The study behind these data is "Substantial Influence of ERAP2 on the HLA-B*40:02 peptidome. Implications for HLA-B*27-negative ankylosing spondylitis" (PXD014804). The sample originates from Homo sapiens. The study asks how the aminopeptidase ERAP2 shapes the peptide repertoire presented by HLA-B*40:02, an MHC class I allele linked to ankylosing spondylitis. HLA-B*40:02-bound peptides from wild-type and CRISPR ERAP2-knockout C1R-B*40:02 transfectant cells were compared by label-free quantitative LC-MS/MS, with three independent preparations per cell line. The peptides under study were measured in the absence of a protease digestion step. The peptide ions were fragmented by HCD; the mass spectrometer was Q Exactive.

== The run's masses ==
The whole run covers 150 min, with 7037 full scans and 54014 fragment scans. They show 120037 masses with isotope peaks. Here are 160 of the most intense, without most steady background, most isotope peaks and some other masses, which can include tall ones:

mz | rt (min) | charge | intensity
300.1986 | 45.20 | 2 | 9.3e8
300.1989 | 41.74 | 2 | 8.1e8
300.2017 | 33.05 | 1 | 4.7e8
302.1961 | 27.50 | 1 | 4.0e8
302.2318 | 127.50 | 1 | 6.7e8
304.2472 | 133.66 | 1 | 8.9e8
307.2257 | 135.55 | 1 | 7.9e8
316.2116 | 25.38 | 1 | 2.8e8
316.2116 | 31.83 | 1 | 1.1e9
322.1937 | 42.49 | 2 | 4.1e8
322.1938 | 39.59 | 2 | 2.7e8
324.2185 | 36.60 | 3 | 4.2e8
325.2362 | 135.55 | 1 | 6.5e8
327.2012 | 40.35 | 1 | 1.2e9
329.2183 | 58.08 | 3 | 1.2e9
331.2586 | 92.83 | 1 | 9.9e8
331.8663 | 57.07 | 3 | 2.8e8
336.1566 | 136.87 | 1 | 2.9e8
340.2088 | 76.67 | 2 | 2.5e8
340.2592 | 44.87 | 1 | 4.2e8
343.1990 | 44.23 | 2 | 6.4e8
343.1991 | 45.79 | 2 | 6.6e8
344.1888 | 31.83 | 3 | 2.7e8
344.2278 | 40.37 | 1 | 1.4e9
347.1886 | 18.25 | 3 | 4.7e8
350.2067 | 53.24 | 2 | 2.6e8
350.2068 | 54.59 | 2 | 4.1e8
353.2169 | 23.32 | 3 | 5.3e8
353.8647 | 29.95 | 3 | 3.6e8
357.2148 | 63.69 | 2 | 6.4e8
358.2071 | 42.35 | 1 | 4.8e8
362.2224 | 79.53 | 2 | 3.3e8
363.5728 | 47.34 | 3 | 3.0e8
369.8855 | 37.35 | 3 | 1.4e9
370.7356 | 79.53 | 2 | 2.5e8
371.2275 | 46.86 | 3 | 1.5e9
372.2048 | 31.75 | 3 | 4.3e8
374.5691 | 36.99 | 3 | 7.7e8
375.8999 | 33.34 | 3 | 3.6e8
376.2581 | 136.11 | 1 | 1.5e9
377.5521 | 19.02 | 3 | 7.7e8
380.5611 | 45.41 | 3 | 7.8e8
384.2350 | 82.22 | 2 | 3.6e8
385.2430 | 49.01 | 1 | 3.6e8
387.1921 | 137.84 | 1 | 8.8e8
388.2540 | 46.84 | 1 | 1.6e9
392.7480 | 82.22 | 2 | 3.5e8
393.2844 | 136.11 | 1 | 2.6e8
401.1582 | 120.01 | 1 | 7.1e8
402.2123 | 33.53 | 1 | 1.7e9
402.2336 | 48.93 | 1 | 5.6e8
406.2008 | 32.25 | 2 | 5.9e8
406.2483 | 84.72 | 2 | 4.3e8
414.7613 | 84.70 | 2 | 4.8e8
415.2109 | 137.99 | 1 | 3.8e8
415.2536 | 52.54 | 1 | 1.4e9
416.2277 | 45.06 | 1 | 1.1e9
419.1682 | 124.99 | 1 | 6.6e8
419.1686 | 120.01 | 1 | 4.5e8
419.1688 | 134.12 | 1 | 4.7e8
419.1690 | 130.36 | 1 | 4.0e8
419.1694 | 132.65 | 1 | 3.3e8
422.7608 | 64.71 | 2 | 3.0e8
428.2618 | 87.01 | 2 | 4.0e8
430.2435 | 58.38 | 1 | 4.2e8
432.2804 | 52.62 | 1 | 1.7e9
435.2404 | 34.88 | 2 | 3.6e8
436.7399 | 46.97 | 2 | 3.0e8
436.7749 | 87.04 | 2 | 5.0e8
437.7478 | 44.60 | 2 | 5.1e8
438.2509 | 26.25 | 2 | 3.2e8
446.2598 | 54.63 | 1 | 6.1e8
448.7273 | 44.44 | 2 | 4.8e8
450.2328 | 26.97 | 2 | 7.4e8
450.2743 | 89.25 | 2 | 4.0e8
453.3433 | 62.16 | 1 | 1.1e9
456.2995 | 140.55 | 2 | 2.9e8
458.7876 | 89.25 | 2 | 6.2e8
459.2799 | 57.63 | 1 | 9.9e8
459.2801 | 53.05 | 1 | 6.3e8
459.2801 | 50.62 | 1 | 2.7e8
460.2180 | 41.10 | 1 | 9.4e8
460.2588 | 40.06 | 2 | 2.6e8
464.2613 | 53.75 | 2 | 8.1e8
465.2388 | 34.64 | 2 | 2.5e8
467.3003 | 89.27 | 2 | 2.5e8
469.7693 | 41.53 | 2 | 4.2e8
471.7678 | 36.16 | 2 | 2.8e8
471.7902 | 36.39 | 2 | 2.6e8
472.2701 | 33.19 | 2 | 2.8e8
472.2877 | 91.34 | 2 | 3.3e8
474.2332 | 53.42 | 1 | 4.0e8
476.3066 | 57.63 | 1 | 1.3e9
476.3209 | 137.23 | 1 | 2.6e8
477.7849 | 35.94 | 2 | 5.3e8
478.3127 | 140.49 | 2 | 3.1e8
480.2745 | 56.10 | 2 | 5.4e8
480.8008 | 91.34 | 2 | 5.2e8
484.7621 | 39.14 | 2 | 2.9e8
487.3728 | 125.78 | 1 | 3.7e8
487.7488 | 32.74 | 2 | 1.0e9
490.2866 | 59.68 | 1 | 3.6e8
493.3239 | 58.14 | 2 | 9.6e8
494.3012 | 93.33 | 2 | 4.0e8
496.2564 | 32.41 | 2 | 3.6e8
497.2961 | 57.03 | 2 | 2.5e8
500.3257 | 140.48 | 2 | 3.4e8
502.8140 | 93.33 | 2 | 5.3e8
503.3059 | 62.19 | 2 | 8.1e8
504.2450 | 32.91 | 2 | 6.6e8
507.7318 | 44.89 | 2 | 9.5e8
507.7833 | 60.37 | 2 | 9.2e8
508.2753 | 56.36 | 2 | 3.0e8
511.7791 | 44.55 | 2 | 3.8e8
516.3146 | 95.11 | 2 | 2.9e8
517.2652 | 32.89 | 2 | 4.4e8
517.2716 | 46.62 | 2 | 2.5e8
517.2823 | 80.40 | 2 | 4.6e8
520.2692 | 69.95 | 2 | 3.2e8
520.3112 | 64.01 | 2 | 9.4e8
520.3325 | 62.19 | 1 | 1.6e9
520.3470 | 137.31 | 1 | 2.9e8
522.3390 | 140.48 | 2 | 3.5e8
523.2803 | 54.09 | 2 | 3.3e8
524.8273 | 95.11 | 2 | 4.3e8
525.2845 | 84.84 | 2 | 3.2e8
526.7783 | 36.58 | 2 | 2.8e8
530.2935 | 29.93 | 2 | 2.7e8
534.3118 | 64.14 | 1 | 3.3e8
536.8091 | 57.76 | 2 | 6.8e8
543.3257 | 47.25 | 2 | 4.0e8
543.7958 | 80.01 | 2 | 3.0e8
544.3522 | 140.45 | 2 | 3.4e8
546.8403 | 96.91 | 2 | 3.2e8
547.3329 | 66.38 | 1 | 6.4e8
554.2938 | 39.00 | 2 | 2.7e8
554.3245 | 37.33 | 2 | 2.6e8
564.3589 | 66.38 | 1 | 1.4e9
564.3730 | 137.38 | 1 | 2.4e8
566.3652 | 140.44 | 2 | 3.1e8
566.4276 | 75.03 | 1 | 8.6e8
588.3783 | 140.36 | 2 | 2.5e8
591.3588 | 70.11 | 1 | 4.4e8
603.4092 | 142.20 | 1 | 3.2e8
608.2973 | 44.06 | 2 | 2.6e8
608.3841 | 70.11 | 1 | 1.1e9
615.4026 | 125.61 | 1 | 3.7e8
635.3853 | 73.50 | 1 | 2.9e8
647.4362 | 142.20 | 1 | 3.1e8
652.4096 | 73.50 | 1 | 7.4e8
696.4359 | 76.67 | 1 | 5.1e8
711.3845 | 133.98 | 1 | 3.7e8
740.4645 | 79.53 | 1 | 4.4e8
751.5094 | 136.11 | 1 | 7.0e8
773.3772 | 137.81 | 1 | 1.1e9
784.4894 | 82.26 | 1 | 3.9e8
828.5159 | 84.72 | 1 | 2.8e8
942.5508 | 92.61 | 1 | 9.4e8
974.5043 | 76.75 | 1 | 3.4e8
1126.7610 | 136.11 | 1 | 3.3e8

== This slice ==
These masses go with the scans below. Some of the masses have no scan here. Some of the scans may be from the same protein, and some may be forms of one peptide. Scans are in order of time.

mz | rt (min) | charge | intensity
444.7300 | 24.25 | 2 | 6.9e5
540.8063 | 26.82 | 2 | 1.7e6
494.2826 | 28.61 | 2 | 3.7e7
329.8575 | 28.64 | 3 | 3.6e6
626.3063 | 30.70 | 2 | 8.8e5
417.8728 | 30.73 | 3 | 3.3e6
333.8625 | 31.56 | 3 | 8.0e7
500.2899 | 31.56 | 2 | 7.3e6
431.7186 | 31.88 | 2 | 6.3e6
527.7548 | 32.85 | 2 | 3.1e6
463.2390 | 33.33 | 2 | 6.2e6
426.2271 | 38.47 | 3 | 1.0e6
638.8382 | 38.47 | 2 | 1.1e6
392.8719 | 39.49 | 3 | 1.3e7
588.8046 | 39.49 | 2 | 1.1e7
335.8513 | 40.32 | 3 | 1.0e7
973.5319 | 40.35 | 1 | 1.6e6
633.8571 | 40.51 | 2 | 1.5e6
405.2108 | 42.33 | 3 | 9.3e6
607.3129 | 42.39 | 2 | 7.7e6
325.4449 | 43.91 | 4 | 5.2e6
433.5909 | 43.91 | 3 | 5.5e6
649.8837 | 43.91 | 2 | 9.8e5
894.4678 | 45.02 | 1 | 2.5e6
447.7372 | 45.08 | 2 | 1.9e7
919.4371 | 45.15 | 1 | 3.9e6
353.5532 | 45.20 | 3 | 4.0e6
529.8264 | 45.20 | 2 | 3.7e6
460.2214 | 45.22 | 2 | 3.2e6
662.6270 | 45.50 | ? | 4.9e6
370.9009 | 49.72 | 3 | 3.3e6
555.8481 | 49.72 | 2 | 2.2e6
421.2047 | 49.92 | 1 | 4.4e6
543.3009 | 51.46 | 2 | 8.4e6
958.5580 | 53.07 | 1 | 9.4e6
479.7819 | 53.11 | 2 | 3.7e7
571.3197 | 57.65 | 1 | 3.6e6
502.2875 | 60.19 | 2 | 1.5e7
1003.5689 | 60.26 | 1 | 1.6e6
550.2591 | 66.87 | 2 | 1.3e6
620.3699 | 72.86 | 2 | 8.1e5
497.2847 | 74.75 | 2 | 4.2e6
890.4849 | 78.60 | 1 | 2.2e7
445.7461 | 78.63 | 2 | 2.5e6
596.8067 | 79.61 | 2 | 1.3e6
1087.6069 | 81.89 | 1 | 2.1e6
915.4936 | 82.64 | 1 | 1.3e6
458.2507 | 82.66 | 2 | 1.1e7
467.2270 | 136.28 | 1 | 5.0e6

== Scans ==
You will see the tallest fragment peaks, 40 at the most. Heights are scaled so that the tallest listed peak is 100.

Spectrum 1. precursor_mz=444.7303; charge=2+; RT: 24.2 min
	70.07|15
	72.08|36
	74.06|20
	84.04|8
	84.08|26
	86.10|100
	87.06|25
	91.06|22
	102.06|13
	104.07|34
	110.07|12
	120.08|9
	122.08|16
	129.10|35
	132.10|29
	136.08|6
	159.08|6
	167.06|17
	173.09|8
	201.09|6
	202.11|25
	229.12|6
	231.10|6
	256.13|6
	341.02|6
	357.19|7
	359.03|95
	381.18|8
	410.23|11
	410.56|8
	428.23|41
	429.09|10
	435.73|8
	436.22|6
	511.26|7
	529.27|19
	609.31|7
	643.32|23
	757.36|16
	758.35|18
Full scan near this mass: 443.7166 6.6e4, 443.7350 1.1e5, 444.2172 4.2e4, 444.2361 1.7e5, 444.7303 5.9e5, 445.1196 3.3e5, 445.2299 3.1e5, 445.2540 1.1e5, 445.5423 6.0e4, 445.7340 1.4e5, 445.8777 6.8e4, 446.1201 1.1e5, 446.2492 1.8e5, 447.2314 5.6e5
Peak annotations:
Imm-L/I 86.10
b4 428.23
y1 132.10
Imm-N 87.06
b6 643.32
Imm-T 74.06
b5 529.27
b7 757.36
Imm-E 102.06
Imm-E-H2O 84.04
b3 357.19
b5-H2O 511.26
b5-H2O^2+ 256.13
y2-NH3 229.12
Interpretation: REAATNNL, almost certain

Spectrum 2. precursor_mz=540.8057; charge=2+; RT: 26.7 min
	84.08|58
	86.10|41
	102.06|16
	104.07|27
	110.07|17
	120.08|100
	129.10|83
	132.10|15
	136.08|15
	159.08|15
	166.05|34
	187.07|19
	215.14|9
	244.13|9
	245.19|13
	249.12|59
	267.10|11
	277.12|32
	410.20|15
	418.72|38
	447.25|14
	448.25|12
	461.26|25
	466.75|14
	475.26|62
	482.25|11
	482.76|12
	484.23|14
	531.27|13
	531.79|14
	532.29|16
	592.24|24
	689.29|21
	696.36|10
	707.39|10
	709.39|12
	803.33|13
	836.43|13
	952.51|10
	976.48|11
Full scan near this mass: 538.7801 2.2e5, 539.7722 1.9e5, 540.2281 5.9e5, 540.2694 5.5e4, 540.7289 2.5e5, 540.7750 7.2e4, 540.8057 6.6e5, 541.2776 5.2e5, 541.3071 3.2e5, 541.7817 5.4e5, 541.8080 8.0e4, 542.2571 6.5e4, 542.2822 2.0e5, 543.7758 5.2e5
Peak annotations:
b8^2+ 475.26
Imm-K-NH3 84.08
Imm-L/I 86.10
b7^2+ 418.72
Imm-H 110.07
prec-NH3^2+ 532.29
Imm-E 102.06
b7-NH3^2+ 410.20
y1 132.10
b8-NH3^2+ 466.75
y2 245.19
b7 836.43
y6 709.39
b6 707.39
y8 952.51
b2 244.13
Interpretation: KDKPTHEIL, almost certain

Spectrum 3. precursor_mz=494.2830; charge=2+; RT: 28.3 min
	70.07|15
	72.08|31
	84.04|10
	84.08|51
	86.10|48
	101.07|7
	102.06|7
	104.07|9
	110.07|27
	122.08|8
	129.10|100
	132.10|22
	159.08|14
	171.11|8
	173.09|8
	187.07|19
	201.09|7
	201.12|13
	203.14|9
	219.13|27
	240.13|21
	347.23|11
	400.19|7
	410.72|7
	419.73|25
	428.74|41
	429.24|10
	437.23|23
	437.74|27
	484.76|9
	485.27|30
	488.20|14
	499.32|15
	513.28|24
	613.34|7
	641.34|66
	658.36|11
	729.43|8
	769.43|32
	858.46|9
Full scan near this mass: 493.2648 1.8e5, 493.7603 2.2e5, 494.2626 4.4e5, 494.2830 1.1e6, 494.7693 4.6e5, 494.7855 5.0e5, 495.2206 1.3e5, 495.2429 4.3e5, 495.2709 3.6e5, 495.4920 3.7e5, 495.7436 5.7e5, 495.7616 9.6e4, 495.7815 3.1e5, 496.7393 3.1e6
Peak annotations:
b5 641.34
Imm-K-NH3 84.08
Imm-L/I 86.10
b7^2+ 428.74
b6 769.43
prec-H2O^2+ 485.27
y2 219.13
b7-H2O^2+ 419.73
b4 513.28
y1 132.10
y2-H2O 201.12
y3 347.23
Imm-E-H2O 84.04
Imm-Q 101.07
b3 400.19
Imm-E 102.06
a5 613.34
Interpretation: RENIQKSL, almost certain

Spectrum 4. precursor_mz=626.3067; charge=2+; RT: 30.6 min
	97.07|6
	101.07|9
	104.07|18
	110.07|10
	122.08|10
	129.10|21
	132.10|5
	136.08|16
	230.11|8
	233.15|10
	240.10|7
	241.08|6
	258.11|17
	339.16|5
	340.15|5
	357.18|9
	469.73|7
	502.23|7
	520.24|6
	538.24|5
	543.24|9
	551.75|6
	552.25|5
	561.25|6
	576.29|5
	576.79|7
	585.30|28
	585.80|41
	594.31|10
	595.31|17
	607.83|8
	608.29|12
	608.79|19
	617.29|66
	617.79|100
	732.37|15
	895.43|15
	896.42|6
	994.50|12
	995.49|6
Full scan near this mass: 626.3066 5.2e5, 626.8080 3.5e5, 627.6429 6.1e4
Peak annotations:
prec-NH3^2+ 617.79
b2 258.11
y5 595.31
Imm-Y 136.08
y6 732.37
y7 895.43
y8 994.50
prec-CH4SO^2+ 594.31
Imm-H 110.07
y2 233.15
b3 357.18
a1 101.07
a2 230.11
b2-H2O 240.10
b4-H2O 502.23
b2-NH3 241.08
b9-H2O^2+ 551.75
b4 520.24
b3-NH3 340.15
y1 132.10
b9-NH3^2+ 552.25
Interpretation: QEVYHKSM(ox)TL, almost certain

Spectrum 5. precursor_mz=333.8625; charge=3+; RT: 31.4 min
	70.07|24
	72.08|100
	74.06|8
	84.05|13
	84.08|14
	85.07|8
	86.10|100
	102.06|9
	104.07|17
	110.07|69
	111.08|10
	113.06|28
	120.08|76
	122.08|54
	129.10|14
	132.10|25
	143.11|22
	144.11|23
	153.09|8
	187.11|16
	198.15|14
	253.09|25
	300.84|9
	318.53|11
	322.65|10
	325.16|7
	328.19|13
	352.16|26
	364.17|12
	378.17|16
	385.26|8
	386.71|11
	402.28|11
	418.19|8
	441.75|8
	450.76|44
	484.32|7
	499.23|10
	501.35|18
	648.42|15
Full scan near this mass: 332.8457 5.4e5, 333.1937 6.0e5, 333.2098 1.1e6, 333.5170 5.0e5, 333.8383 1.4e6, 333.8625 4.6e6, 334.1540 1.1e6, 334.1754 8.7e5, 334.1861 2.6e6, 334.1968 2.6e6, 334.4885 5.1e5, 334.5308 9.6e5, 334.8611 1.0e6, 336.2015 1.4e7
Peak annotations:
Imm-V 72.08
Imm-F 120.08
Imm-H 110.07
b3 352.16
b2 253.09
y4 501.35
y5 648.42
Imm-K-NH3 84.08
prec-NH3^3+ 328.19
y3 402.28
b4 499.23
b7^2+ 441.75
y3-NH3 385.26
y4-NH3 484.32
Interpretation: HDVFVRKV, almost certain

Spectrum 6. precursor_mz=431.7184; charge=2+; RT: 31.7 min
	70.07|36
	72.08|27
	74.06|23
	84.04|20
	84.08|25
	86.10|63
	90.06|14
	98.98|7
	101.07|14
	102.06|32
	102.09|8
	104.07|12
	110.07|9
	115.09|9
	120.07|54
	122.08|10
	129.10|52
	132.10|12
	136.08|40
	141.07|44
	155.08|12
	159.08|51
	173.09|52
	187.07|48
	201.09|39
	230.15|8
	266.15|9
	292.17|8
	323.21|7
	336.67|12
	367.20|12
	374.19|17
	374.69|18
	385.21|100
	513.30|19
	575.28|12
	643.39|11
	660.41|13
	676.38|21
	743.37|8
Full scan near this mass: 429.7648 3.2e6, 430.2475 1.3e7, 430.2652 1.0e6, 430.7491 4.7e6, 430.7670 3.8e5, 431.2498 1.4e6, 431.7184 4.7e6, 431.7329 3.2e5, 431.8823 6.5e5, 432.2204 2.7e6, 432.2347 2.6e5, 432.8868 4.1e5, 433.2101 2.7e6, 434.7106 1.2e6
Peak annotations:
y4 385.21
y1 120.07
y2-H2O 173.09
a2 159.08
b2 187.07
Imm-Y 136.08
Imm-P 70.07
y1-H2O 102.06
Imm-K-NH3 84.08
Imm-T 74.06
y5 513.30
b5 575.28
y4-H2O 367.20
b6^2+ 336.67
int(PPA) 266.15
b7 743.37
int(YK) 292.17
int(KPP) 323.21
Interpretation: ADYKPPAT, almost certain

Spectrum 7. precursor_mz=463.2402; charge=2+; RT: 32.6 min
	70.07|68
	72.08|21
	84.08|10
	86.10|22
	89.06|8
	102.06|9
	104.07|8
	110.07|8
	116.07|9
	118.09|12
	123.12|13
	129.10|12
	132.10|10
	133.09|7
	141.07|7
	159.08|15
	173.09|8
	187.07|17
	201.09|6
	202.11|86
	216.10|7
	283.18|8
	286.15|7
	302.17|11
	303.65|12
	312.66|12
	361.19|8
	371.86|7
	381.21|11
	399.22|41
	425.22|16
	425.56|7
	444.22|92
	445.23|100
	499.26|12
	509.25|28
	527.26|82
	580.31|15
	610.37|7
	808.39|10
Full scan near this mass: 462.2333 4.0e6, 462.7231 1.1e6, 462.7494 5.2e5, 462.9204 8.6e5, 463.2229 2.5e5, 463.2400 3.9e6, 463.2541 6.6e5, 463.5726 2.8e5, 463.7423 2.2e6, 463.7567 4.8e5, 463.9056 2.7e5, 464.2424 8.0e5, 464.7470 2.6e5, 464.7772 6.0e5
Peak annotations:
b5 527.26
Imm-P 70.07
y4 399.22
b5-H2O 509.25
Imm-V 72.08
b6^2+ 312.66
b6-H2O^2+ 303.65
a5 499.26
y1 118.09
y3 302.17
y4-H2O 381.21
b8 808.39
Imm-E 102.06
b7^2+ 361.19
b2 286.15
Interpretation: REPGSPPSV, almost certain

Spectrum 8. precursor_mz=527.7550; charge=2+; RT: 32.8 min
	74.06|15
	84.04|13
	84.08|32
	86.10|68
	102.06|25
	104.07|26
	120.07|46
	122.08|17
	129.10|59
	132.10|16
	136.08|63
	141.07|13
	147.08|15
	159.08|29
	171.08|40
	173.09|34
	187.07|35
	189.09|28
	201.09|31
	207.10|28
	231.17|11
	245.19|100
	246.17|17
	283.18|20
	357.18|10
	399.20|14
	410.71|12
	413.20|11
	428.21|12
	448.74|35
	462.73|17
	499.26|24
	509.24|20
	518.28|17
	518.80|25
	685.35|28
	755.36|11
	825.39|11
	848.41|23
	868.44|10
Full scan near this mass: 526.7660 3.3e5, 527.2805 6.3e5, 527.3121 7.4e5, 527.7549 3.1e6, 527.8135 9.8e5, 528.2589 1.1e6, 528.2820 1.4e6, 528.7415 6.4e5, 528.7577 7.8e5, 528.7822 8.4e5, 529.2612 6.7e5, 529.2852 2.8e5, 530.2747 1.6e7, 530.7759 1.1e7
Peak annotations:
Imm-L/I 86.10
Imm-Y 136.08
y1 120.07
b2 187.07
Imm-K-NH3 84.08
a2 159.08
y2 207.10
y2-H2O 189.09
b6 685.35
y1-H2O 102.06
b7 848.41
Imm-T 74.06
Imm-E-H2O 84.04
y6 755.36
y7 868.44
Interpretation: GELKEQYST, almost certain

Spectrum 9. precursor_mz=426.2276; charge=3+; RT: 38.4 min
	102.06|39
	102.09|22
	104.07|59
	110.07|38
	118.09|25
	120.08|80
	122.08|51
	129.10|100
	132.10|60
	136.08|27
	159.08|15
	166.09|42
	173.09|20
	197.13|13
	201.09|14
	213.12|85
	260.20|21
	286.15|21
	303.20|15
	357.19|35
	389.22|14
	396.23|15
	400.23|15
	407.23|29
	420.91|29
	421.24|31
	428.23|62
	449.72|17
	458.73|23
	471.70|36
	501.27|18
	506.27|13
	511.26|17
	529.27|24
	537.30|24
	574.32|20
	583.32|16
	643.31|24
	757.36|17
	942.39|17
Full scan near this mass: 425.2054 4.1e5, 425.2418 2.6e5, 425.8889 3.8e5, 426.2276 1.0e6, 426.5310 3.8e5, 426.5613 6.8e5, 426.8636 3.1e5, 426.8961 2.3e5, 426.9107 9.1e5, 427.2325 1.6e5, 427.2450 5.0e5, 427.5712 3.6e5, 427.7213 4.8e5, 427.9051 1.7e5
Against scan 1, this peptide measures about 388.21 Da heavier. The peaks in common include scan 1's b3, b4, b5, b6, b7 and y1.
Peak annotations:
b4 428.23
y1 132.10
Imm-E 102.06
b3 357.19
y3 407.23
b5 529.27
b6 643.31
y2 260.20
b2 286.15
a5 501.27
b5-H2O 511.26
b7 757.36
a4 400.23
y3-H2O 389.22
Interpretation: REAATNNLM(ox)KL, almost certain

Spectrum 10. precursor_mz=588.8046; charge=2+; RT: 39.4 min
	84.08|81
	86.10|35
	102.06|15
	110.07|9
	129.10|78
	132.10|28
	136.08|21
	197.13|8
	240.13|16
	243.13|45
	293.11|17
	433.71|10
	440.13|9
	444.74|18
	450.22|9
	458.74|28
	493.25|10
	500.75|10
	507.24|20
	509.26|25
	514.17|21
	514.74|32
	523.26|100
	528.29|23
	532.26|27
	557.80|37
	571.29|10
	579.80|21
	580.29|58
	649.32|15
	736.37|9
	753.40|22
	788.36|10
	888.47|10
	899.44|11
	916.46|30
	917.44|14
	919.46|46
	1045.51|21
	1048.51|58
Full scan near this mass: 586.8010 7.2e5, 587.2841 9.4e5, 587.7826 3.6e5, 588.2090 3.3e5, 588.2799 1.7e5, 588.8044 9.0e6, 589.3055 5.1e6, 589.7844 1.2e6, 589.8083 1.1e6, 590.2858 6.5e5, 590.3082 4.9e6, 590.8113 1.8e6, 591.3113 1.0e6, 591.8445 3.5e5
Peak annotations:
b9^2+ 523.26
Imm-K-NH3 84.08
y9 1048.51
prec-NH3^2+ 580.29
y8 919.46
y2-H2O 243.13
Imm-L/I 86.10
b9-NH3^2+ 514.74
b8 916.46
y1 132.10
b8^2+ 458.74
b4 528.29
b7 753.40
prec-H2O^2+ 579.80
b9 1045.51
Imm-Y 136.08
int(YE) 293.11
b2-H2O 240.13
y6 649.32
Imm-E 102.06
b8-NH3 899.44
a8 888.47
b8-NH3^2+ 450.22
b7-NH3 736.37
Interpretation: KENRPGAYEL, almost certain

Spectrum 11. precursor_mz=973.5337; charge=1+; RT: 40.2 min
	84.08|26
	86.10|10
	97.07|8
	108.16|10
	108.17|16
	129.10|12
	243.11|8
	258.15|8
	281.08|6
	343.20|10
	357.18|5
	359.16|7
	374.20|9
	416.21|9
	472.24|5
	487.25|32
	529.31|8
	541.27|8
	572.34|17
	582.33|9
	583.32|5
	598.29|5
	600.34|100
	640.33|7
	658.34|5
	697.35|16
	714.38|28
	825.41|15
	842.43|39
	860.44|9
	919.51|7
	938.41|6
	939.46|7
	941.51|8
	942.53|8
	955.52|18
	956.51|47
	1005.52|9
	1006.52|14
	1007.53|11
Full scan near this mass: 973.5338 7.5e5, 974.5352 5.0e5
Peak annotations:
b6 600.34
prec-NH3 956.51
b8 842.43
b5 487.25
b7 714.38
Imm-K-NH3 84.08
prec-H2O 955.52
a6 572.34
b7-NH3 697.35
b8-NH3 825.41
Imm-L/I 86.10
int(SAAI) 343.20
y3 374.20
b6-H2O 582.33
b4 416.21
int(NQ) 243.11
b2 258.15
int(ESAA) 359.16
b6-NH3 583.32
Interpretation: KESAAINQI, almost certain

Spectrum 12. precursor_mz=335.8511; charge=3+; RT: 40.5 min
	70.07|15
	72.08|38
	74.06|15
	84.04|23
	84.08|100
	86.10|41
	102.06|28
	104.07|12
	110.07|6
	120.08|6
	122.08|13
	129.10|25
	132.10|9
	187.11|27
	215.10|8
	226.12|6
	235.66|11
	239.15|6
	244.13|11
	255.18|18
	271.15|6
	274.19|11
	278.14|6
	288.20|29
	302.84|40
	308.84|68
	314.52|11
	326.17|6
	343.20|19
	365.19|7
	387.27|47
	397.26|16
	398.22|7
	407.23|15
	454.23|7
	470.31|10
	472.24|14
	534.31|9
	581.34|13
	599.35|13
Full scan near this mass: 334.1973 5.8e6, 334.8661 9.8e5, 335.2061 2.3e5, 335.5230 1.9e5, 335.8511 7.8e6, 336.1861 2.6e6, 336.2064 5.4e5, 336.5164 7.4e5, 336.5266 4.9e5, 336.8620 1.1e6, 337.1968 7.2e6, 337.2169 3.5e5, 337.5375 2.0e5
Peak annotations:
Imm-K-NH3 84.08
y3 387.27
Imm-L/I 86.10
Imm-V 72.08
y2 288.20
Imm-E 102.06
Imm-E-H2O 84.04
b3 343.20
b4 472.24
y5-CH4SO 599.35
b2 244.13
prec-CH4SO^3+ 314.52
y4-CH4SO 470.31
y4 534.31
y1 132.10
b4-H2O 454.23
b3-NH3 326.17
b2-H2O 226.12
Interpretation: KDVEM(ox)VRL, almost certain

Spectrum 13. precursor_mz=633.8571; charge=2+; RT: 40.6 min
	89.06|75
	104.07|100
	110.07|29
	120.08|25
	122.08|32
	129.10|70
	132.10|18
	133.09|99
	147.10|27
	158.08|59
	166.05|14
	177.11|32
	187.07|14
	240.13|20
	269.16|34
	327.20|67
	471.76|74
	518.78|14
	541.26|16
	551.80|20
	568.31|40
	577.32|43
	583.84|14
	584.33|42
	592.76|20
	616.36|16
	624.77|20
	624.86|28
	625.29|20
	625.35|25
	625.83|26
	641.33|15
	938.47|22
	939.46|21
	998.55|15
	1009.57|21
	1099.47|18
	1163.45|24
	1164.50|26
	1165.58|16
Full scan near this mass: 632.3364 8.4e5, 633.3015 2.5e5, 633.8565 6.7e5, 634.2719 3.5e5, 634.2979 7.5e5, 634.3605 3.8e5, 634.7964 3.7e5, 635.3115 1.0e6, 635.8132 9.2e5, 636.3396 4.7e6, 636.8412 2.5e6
Peak annotations:
b9^2+ 568.31
y2 269.16
Imm-H 110.07
prec-NH3^2+ 625.35
y8 1009.57
b2-H2O 240.13
y1 132.10
b8 998.55
Interpretation: KELEKQIEHL, highly likely

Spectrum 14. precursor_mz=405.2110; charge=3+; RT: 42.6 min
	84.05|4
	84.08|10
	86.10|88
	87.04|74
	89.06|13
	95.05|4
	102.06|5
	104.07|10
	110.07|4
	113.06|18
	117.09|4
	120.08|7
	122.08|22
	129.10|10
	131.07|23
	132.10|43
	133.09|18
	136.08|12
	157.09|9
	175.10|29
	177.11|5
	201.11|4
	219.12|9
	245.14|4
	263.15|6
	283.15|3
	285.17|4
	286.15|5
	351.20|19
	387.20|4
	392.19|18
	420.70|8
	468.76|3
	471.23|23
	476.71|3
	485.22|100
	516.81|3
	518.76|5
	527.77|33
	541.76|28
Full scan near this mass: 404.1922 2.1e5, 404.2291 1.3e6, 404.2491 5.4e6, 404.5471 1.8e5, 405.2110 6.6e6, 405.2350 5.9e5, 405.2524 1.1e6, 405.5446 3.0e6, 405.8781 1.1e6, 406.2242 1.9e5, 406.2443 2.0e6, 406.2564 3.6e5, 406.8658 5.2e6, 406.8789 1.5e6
Peak annotations:
b8^2+ 485.22
Imm-L/I 86.10
y1 132.10
b9^2+ 541.76
b6^2+ 392.19
b7^2+ 420.70
Imm-E 102.06
b2 286.15
Imm-E-H2O 84.05
b8-NH3^2+ 476.71
Interpretation: REREPDGELL, almost certain

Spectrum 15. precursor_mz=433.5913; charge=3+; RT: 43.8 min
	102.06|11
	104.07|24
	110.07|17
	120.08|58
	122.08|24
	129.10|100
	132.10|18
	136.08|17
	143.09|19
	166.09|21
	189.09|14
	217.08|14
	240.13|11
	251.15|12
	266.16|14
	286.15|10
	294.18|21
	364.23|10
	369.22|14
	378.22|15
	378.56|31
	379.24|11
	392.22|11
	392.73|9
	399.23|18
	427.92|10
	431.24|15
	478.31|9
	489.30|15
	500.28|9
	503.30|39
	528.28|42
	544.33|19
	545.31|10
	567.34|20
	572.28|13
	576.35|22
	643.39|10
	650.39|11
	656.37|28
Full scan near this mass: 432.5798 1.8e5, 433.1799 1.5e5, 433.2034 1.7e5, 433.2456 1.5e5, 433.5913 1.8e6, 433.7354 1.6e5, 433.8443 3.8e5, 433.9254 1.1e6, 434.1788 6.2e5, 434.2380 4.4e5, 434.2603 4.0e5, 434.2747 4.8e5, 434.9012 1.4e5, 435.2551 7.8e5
Peak annotations:
Imm-F 120.08
b4 528.28
b8^2+ 503.30
b5 656.37
y2 294.18
y1 166.09
b9^2+ 567.34
y4 544.33
b3 399.23
Imm-H 110.07
b6^2+ 378.22
y3 431.24
b6-H2O^2+ 369.22
int(HK) 266.16
int(LH) 251.15
Imm-E 102.06
b2 286.15
y5 643.39
prec-NH3^3+ 427.92
int(KVLH) 478.31
a4 500.28
Interpretation: RELEKVLHKF, almost certain

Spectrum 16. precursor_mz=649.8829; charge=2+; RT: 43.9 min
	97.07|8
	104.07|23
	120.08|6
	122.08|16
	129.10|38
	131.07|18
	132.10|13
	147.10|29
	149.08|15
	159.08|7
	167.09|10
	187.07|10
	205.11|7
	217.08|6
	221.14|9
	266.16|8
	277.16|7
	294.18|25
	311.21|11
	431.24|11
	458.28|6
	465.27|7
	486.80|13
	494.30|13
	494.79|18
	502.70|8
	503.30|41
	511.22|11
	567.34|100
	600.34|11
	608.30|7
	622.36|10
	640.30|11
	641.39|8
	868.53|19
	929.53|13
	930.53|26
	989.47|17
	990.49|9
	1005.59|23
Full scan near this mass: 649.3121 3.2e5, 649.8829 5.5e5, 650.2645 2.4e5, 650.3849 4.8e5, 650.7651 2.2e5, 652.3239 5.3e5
The same neutral mass as scan 15, in a different charge state and at about the same time. Recurring here: scan 15's b8^2+, b9^2+, y2 and y3.
Peak annotations:
b9^2+ 567.34
b8^2+ 503.30
y2 294.18
b8 1005.59
b7 868.53
b8-H2O^2+ 494.30
y3 431.24
Imm-F 120.08
Interpretation: RELEKVLHKF, highly likely

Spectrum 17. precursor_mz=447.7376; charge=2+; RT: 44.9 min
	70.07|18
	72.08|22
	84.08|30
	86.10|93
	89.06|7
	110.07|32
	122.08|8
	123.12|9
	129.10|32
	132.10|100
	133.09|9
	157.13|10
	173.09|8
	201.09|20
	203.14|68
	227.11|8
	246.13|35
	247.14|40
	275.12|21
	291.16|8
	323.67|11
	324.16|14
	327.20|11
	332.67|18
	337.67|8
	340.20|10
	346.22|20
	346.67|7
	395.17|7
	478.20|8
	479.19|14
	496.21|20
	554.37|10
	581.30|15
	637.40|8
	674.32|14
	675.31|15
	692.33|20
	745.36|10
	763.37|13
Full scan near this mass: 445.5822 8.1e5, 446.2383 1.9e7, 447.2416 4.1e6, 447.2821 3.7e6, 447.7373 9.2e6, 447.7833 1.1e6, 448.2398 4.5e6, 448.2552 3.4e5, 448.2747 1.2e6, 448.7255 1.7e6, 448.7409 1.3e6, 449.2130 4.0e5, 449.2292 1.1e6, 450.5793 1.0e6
Peak annotations:
y1 132.10
Imm-L/I 86.10
y2 203.14
Imm-H 110.07
Imm-V 72.08
b4 496.21
b6 692.33
Imm-P 70.07
b6-NH3 675.31
b4-NH3 479.19
b6-H2O 674.32
b7 763.37
b7-H2O 745.36
b4-H2O 478.20
b6-H2O^2+ 337.67
b3 395.17
b6^2+ 346.67
Interpretation: QEHTPVAL, highly likely

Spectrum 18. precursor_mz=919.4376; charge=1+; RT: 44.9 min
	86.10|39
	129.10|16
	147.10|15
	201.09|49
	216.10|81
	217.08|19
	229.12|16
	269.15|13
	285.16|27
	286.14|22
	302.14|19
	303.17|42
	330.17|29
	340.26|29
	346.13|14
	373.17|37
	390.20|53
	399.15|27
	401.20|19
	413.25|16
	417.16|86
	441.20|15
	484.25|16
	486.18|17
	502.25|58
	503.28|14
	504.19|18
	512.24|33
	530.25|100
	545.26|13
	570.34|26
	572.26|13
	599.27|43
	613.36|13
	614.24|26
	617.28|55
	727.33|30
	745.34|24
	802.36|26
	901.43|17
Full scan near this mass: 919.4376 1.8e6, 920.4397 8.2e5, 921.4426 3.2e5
Peak annotations:
b5 530.25
b4 417.16
int(SQ) 216.10
a5 502.25
b6 617.28
y4 390.20
b2 201.09
b6-H2O 599.27
y3 303.17
Imm-L/I 86.10
y4-NH3 373.17
b5-H2O 512.24
b7-H2O 727.33
int(TDL) 330.17
y3-H2O 285.16
b8 802.36
b7 745.34
b3 302.14
int(TD) 217.08
prec-H2O 901.43
int(DL) 229.12
int(ETD) 346.13
y5 503.28
Interpretation: AETDLSQGV, almost certain

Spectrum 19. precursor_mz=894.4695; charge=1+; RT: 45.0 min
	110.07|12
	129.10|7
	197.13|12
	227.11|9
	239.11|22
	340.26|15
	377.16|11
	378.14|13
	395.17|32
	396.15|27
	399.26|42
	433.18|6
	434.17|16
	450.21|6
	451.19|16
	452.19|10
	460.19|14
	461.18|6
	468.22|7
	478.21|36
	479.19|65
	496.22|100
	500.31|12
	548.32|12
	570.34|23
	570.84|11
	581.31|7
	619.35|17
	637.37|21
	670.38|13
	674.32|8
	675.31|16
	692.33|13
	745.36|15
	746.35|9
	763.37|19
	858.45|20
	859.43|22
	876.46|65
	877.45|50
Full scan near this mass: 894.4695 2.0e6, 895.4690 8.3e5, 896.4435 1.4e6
Same neutral mass as scan 17, in a different charge state and at about the same time. Shared peaks include scan 17's b3, b4, b6 and b7.
Peak annotations:
b4 496.22
b4-NH3 479.19
prec-H2O 876.46
prec-NH3 877.45
y4 399.26
b4-H2O 478.21
b3 395.17
int(HT) 239.11
y6 637.37
b7 763.37
y6-H2O 619.35
b6-NH3 675.31
b7-H2O 745.36
b6 692.33
int(PV) 197.13
y5 500.31
Imm-H 110.07
b6-H2O 674.32
a4 468.22
Interpretation: QEHTPVAL, almost certain

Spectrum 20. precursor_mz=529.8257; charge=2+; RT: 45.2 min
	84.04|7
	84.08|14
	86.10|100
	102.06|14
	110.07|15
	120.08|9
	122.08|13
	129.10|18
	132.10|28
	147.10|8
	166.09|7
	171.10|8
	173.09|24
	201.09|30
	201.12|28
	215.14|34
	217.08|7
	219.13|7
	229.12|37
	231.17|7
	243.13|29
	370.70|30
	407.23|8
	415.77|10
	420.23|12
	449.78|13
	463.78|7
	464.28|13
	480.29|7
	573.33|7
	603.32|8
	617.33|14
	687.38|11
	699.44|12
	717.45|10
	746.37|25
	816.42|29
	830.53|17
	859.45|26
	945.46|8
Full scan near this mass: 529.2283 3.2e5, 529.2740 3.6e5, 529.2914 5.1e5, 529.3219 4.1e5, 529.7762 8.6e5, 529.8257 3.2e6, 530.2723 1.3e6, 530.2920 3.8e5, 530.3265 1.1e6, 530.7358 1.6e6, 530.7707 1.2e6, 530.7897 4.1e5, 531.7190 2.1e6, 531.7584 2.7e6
Peak annotations:
Imm-L/I 86.10
b2 229.12
y1 132.10
a2 201.12
y7 830.53
Imm-E 102.06
Imm-K-NH3 84.08
b8^2+ 464.28
y6-H2O 699.44
y7^2+ 415.77
y6 717.45
y2 231.17
Imm-E-H2O 84.04
y8^2+ 480.29
Interpretation: VEIEKTKVL, almost certain

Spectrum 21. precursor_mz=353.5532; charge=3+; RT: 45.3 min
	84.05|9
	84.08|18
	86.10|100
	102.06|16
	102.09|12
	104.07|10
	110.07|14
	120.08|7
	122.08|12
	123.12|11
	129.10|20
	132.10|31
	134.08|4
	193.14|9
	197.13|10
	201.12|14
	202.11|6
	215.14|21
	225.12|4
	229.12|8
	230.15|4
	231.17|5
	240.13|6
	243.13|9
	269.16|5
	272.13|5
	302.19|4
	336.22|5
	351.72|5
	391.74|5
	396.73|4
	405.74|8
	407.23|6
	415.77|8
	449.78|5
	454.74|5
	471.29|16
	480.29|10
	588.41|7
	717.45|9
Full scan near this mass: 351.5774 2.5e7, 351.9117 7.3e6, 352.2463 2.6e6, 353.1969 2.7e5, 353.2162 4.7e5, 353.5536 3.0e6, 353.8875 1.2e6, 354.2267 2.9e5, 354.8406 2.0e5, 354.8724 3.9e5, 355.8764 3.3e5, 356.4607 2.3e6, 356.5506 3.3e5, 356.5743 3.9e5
The same neutral mass as scan 20, in a different charge state and at about the same time. The peaks in common include scan 20's b2, y1, y2, y6, y7^2+ and y8^2+.
Peak annotations:
Imm-L/I 86.10
y1 132.10
int(EI-CO) 215.14
Imm-K-NH3 84.08
y8-H2O^2+ 471.29
Imm-E 102.06
a2 201.12
y8^2+ 480.29
Imm-E-H2O 84.05
y6 717.45
int(EI) 243.13
b2 229.12
y7^2+ 415.77
b7-H2O^2+ 405.74
y5 588.41
y2 231.17
int(KT) 230.15
int(EI-H2O) 225.12
Interpretation: VEIEKTKVL, almost certain

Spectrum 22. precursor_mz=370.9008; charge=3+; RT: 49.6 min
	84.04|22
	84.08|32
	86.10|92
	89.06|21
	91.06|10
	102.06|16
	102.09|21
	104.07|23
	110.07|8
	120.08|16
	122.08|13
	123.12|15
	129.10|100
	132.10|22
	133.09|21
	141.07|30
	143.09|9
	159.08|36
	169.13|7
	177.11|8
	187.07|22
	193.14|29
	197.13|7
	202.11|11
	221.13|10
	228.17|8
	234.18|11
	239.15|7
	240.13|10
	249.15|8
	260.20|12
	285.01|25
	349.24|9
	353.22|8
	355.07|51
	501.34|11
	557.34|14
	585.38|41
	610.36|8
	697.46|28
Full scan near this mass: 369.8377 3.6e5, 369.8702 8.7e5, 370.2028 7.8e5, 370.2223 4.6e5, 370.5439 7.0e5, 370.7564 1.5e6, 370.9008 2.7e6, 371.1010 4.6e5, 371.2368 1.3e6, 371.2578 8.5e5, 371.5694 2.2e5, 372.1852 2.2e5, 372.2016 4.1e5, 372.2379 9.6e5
Peak annotations:
Imm-L/I 86.10
a2 159.08
Imm-K-NH3 84.08
y6 697.46
b2 187.07
y1 132.10
Imm-E-H2O 84.04
Imm-E 102.06
y2 260.20
y4 501.34
y6^2+ 349.24
b7-H2O^2+ 353.22
b6 610.36
Interpretation: GEVKPVLQKL, almost certain

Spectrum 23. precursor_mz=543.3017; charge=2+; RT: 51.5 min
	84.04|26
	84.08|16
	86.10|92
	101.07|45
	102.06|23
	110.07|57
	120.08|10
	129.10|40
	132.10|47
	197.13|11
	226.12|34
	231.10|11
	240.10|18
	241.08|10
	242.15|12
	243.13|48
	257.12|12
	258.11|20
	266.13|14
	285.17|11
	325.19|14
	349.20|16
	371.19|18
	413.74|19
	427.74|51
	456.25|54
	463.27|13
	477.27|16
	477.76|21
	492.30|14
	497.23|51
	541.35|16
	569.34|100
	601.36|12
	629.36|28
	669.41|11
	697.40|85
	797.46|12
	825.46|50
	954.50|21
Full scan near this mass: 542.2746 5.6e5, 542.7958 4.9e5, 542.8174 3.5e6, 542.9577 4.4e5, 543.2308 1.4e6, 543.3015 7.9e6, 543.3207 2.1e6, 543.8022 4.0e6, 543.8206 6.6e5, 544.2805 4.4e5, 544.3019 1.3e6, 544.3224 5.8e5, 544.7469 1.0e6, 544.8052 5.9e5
Peak annotations:
b5 569.34
Imm-L/I 86.10
b6 697.40
b4 456.25
b7 825.46
y2-H2O 243.13
y1 132.10
Imm-Q 101.07
Imm-E-H2O 84.04
Imm-E 102.06
b8 954.50
int(QE) 258.11
int(QE-H2O) 240.10
y3-H2O 371.19
b6^2+ 349.20
a5 541.35
a7 797.46
int(IQ) 242.15
int(QQ) 257.12
b5^2+ 285.17
Interpretation: REAVIQQEL, almost certain

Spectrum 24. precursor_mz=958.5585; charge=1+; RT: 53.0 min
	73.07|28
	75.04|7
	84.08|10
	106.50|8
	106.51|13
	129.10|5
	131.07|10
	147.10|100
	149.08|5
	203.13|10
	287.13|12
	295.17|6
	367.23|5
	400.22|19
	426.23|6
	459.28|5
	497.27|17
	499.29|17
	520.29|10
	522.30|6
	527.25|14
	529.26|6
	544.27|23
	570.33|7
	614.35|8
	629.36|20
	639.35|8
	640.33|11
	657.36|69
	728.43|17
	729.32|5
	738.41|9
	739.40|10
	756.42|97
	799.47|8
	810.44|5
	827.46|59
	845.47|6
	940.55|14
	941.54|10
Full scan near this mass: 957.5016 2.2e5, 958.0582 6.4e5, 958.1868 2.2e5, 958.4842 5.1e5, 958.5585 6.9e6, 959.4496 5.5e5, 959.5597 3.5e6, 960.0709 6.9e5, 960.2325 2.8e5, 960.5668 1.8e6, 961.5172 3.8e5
Peak annotations:
b7 756.42
b6 657.36
b8 827.46
b5 544.27
a6 629.36
int(TGQI) 400.22
a7 728.43
prec-H2O 940.55
b5-NH3 527.25
int(TGQ) 287.13
b6-NH3 640.33
Imm-K-NH3 84.08
prec-NH3 941.54
b7-NH3 739.40
b7-H2O 738.41
a8 799.47
b6-H2O 639.35
b8-NH3 810.44
Interpretation: KETGQIVAI, almost certain

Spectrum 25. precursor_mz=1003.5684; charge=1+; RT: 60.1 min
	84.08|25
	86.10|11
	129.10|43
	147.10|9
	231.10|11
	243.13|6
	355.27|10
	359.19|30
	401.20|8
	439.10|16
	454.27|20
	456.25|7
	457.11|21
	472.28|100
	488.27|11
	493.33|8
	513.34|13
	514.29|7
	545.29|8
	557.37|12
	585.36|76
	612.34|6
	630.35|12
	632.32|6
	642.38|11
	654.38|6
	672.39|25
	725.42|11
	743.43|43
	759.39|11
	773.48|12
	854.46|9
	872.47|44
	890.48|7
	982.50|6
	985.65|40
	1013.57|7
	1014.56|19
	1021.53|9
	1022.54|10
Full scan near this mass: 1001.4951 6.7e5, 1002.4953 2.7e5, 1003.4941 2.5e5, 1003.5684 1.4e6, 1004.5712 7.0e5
Peak annotations:
b4 472.28
b5 585.36
b8 872.47
b7 743.43
b3 359.19
Imm-K-NH3 84.08
b6 672.39
b4-H2O 454.27
y7 773.48
a5 557.37
Imm-L/I 86.10
b2 231.10
b7-H2O 725.42
int(KII) 355.27
b8-H2O 854.46
y4-H2O 401.20
y5-H2O 514.29
b6-H2O 654.38
y2-H2O 243.13
Interpretation: TEKIISAEL, almost certain

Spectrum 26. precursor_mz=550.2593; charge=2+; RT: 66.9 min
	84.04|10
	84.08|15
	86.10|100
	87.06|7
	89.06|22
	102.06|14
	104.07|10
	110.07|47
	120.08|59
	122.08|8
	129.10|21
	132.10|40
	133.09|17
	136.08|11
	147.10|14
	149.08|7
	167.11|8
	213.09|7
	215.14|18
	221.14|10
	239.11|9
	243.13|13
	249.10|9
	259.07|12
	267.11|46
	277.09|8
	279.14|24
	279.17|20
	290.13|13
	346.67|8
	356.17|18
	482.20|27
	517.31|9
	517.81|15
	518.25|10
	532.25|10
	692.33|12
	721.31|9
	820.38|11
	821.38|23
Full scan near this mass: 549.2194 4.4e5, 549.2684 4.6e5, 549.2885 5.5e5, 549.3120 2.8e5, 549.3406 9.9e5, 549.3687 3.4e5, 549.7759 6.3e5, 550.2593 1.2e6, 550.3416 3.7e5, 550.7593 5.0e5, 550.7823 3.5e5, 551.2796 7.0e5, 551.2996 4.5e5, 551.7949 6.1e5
Peak annotations:
Imm-L/I 86.10
Imm-H 110.07
b2 267.11
y1 132.10
b4 482.20
y2 279.14
b7 821.38
y2-CH4SO 215.14
Imm-E 102.06
b5^2+ 290.13
int(LE) 243.13
int(EM(ox)-H2O) 259.07
b6 692.33
Imm-E-H2O 84.04
b2-H2O 249.10
a2 239.11
int(EM(ox)) 277.09
b6^2+ 346.67
Imm-N 87.06
Interpretation: HETNPLEM(ox)L, almost certain

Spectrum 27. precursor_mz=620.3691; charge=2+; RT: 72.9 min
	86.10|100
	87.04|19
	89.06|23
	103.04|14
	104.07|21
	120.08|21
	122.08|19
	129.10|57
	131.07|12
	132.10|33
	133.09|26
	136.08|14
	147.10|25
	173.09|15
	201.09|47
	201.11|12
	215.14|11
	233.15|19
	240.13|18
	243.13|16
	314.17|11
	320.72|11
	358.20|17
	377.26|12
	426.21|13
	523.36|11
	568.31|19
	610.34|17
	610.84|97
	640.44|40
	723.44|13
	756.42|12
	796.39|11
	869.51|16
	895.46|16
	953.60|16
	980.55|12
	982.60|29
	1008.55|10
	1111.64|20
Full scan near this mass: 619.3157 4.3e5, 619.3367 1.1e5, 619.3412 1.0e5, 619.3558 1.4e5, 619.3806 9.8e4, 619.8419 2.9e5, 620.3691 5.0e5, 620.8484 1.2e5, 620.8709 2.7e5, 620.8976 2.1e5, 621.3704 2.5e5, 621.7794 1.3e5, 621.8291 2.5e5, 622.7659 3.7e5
Peak annotations:
Imm-L/I 86.10
y1 132.10
y8 982.60
y9 1111.64
b2-H2O 240.13
y3 358.20
y2-H2O 243.13
y7 869.51
y6 756.42
Interpretation: KELIERIPEL, almost certain

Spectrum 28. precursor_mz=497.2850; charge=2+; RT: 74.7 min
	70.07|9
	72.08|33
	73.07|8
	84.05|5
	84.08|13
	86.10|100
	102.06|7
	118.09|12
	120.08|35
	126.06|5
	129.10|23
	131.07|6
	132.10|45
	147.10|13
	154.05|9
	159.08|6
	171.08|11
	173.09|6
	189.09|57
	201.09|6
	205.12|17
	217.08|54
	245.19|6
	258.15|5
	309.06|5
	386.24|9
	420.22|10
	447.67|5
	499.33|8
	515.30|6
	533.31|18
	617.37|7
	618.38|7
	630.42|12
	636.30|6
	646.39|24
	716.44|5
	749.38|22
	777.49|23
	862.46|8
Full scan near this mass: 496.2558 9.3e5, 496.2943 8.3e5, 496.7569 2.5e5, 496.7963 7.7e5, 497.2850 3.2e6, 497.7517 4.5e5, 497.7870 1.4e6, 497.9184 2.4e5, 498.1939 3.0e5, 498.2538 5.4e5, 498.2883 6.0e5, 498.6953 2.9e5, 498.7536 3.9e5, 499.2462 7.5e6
Peak annotations:
Imm-L/I 86.10
a2 189.09
b2 217.08
y1 132.10
Imm-F 120.08
y7 777.49
b7 749.38
Imm-K-NH3 84.08
y6 630.42
int(FGSK) 420.22
int(GSKI) 386.24
b8 862.46
Imm-E 102.06
b6 636.30
y2 245.19
Imm-E-H2O 84.05
Interpretation: SEFGSKIIL, almost certain

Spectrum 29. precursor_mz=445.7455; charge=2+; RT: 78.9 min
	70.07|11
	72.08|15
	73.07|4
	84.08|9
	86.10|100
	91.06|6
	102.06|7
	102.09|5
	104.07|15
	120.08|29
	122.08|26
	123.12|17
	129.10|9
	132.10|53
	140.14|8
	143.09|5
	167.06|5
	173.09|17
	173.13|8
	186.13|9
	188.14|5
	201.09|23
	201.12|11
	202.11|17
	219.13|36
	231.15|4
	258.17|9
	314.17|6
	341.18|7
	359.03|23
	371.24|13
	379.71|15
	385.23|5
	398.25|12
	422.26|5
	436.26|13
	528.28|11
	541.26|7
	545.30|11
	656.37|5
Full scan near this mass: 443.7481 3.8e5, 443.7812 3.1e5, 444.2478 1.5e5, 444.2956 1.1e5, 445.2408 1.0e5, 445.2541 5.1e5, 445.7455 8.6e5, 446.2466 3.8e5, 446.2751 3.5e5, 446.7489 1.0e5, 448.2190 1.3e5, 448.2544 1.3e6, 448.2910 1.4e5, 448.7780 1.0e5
Peak annotations:
Imm-L/I 86.10
y1 132.10
y2 219.13
b2 201.09
a2 173.09
y2-H2O 201.12
b6-H2O 541.26
Imm-E 102.06
b3 314.17
Interpretation: AELSGTLSL, highly likely

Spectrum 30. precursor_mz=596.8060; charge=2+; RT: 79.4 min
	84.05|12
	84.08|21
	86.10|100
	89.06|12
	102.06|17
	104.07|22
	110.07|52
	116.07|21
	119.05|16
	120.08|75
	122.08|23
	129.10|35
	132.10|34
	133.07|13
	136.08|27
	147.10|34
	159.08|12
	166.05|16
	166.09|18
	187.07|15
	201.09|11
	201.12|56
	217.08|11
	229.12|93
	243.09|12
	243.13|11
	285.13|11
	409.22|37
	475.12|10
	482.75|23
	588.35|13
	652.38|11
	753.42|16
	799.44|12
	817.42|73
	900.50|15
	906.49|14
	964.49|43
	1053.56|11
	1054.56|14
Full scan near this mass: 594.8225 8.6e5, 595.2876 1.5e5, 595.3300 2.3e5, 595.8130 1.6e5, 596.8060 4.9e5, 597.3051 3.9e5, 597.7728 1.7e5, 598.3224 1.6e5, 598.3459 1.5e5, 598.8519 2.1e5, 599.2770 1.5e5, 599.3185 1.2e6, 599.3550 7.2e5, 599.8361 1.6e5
Peak annotations:
Imm-L/I 86.10
b2 229.12
Imm-F 120.08
y7 817.42
a2 201.12
y8 964.49
y7^2+ 409.22
y8^2+ 482.75
Imm-E 102.06
y1 166.05
y7-CH4SO 753.42
y8-CH4SO 900.50
b7 799.44
Imm-E-H2O 84.05
int(PLRGLD) 652.38
y2-CH4SO 217.08
Interpretation: VEFPLRGLDM(ox), highly likely

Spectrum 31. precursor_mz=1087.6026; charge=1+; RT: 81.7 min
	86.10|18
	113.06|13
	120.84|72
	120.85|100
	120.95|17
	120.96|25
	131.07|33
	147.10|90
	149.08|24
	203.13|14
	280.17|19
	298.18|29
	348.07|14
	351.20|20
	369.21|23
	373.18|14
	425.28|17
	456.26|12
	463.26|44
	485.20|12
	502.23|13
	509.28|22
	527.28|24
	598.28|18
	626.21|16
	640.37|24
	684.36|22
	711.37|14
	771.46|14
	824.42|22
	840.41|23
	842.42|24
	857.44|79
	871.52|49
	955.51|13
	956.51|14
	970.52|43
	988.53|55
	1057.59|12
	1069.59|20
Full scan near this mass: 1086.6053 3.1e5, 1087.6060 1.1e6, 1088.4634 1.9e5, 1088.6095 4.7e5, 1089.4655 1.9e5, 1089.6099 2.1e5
Peak annotations:
b7 857.44
y7 871.52
b8 970.52
b7-NH3 840.41
prec-H2O 1069.59
Imm-L/I 86.10
b5-NH3 598.28
b3 373.18
b6-NH3 711.37
b4 502.23
b4-NH3 485.20
Interpretation: SERELLEIV, almost certain

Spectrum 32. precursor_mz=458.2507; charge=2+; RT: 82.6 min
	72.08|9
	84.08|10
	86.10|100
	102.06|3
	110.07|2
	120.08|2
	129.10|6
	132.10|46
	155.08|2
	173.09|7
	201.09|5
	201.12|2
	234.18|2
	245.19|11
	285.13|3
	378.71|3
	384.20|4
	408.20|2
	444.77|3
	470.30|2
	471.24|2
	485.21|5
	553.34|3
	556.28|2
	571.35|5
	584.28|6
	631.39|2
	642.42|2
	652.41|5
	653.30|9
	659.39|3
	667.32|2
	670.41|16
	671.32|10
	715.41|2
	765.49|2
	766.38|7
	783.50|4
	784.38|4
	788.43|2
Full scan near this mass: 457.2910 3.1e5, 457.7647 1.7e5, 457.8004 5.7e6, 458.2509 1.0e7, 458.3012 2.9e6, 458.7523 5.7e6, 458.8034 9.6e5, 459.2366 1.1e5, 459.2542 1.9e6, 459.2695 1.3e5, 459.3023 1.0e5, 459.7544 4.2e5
Peak annotations:
Imm-L/I 86.10
y1 132.10
y2 245.19
b6 671.32
Imm-V 72.08
b6-H2O 653.30
a2 173.09
b7-H2O 766.38
b5 584.28
b2 201.09
b4 485.21
int(FHV) 384.20
int(FH) 285.13
Imm-E 102.06
Imm-H 110.07
Imm-F 120.08
int(SL) 201.12
y6 715.41
int(FHVS) 471.24
Interpretation: AEFHVSLL, highly likely

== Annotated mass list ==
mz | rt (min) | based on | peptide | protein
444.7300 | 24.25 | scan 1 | REAATNNL | PPP2R1B
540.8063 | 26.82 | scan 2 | KDKPTHEIL | PHKB
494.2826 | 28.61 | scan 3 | RENIQKSL | EEF1D
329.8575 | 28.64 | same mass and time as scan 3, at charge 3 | RENIQKSL | EEF1D
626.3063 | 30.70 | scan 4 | QEVYHKSM(ox)TL | PSMA5
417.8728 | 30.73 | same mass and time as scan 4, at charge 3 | QEVYHKSM(ox)TL | PSMA5
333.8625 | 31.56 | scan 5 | HDVFVRKV | RPS3A
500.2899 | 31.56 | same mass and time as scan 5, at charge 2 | HDVFVRKV | RPS3A
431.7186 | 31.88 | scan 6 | ADYKPPAT | SF1
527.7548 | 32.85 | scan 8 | GELKEQYST | MACF1
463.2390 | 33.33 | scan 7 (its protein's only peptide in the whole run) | REPGSPPSV | CCDC86 (rests on one peptide)
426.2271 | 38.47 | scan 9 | REAATNNLM(ox)KL | PPP2R1B
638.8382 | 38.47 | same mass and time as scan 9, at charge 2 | REAATNNLM(ox)KL | PPP2R1B
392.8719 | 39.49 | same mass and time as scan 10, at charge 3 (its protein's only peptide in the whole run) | KENRPGAYEL | UNC13C (rests on one peptide)
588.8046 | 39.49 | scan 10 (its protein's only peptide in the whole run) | KENRPGAYEL | UNC13C (rests on one peptide)
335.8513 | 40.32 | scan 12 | KDVEM(ox)VRL | NFKBIB
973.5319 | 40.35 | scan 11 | KESAAINQI | LEF1 (or a close relative)
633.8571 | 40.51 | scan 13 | KELEKQIEHL | MACF1
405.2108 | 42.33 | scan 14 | REREPDGELL | OTUD7B
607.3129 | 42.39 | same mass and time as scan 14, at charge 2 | REREPDGELL | OTUD7B
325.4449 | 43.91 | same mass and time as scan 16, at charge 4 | RELEKVLHKF | RMND5A
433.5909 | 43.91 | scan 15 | RELEKVLHKF | RMND5A
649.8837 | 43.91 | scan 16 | RELEKVLHKF | RMND5A
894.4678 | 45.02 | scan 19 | QEHTPVAL | PPP2R1B
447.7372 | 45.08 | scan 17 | QEHTPVAL | PPP2R1B
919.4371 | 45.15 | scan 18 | AETDLSQGV | ESYT1
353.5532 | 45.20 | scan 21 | VEIEKTKVL | MACF1
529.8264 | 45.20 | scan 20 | VEIEKTKVL | MACF1
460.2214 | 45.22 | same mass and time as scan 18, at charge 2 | AETDLSQGV | ESYT1
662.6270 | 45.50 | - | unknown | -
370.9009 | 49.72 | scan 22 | GEVKPVLQKL | PPP2R1B
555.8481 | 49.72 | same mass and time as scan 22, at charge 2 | GEVKPVLQKL | PPP2R1B
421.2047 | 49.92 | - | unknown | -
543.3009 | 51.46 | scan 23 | REAVIQQEL | PHKB
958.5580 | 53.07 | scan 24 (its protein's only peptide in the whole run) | KETGQIVAI | STK4 (rests on one peptide)
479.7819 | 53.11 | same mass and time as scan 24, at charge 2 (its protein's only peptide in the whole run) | KETGQIVAI | STK4 (rests on one peptide)
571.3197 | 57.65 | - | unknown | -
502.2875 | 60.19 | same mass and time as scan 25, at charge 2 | TEKIISAEL | KDM5A
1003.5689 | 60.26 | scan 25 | TEKIISAEL | KDM5A
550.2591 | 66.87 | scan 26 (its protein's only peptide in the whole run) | HETNPLEM(ox)L | PCGF5 (rests on one peptide)
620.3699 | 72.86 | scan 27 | KELIERIPEL | TFRC
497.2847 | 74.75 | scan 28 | SEFGSKIIL | CKAP5
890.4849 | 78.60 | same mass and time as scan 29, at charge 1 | AELSGTLSL | RMND5A
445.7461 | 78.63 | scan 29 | AELSGTLSL | RMND5A
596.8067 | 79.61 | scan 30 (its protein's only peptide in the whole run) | VEFPLRGLDM(ox) | USP3 (rests on one peptide)
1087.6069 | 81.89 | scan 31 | SERELLEIV | MAT2A
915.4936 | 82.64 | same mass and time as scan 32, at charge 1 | AEFHVSLL | UTP6
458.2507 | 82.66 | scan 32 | AEFHVSLL | UTP6
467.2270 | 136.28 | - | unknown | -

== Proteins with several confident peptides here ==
- Scans 1, 9, 17, 19 and 22: 4 peptides of Serine/threonine-protein phosphatase 2A 65 kDa regulatory subunit A beta isoform (PPP2R1B, P30154). These scans cover residues 129-136, 471-481 and 570-579 of its 601 residues.
- Scans 2 and 23: 2 peptides of Phosphorylase b kinase regulatory subunit beta (PHKB, Q93100). These scans cover residues 720-728 and 845-853 of its 1093 residues.
- Scans 8, 13, 20 and 21: 3 peptides of Microtubule-actin cross-linking factor 1, isoforms 1/2/3/4/5 (MACF1, Q9UPN3). These scans cover residues 3478-3486, 3857-3865 and 4360-4369 of its 7388 residues.
- Scans 15, 16 and 29: 2 peptides of E3 ubiquitin-protein transferase RMND5A (RMND5A, Q9H871). These scans cover residues 9-18 and 51-59 of its 391 residues.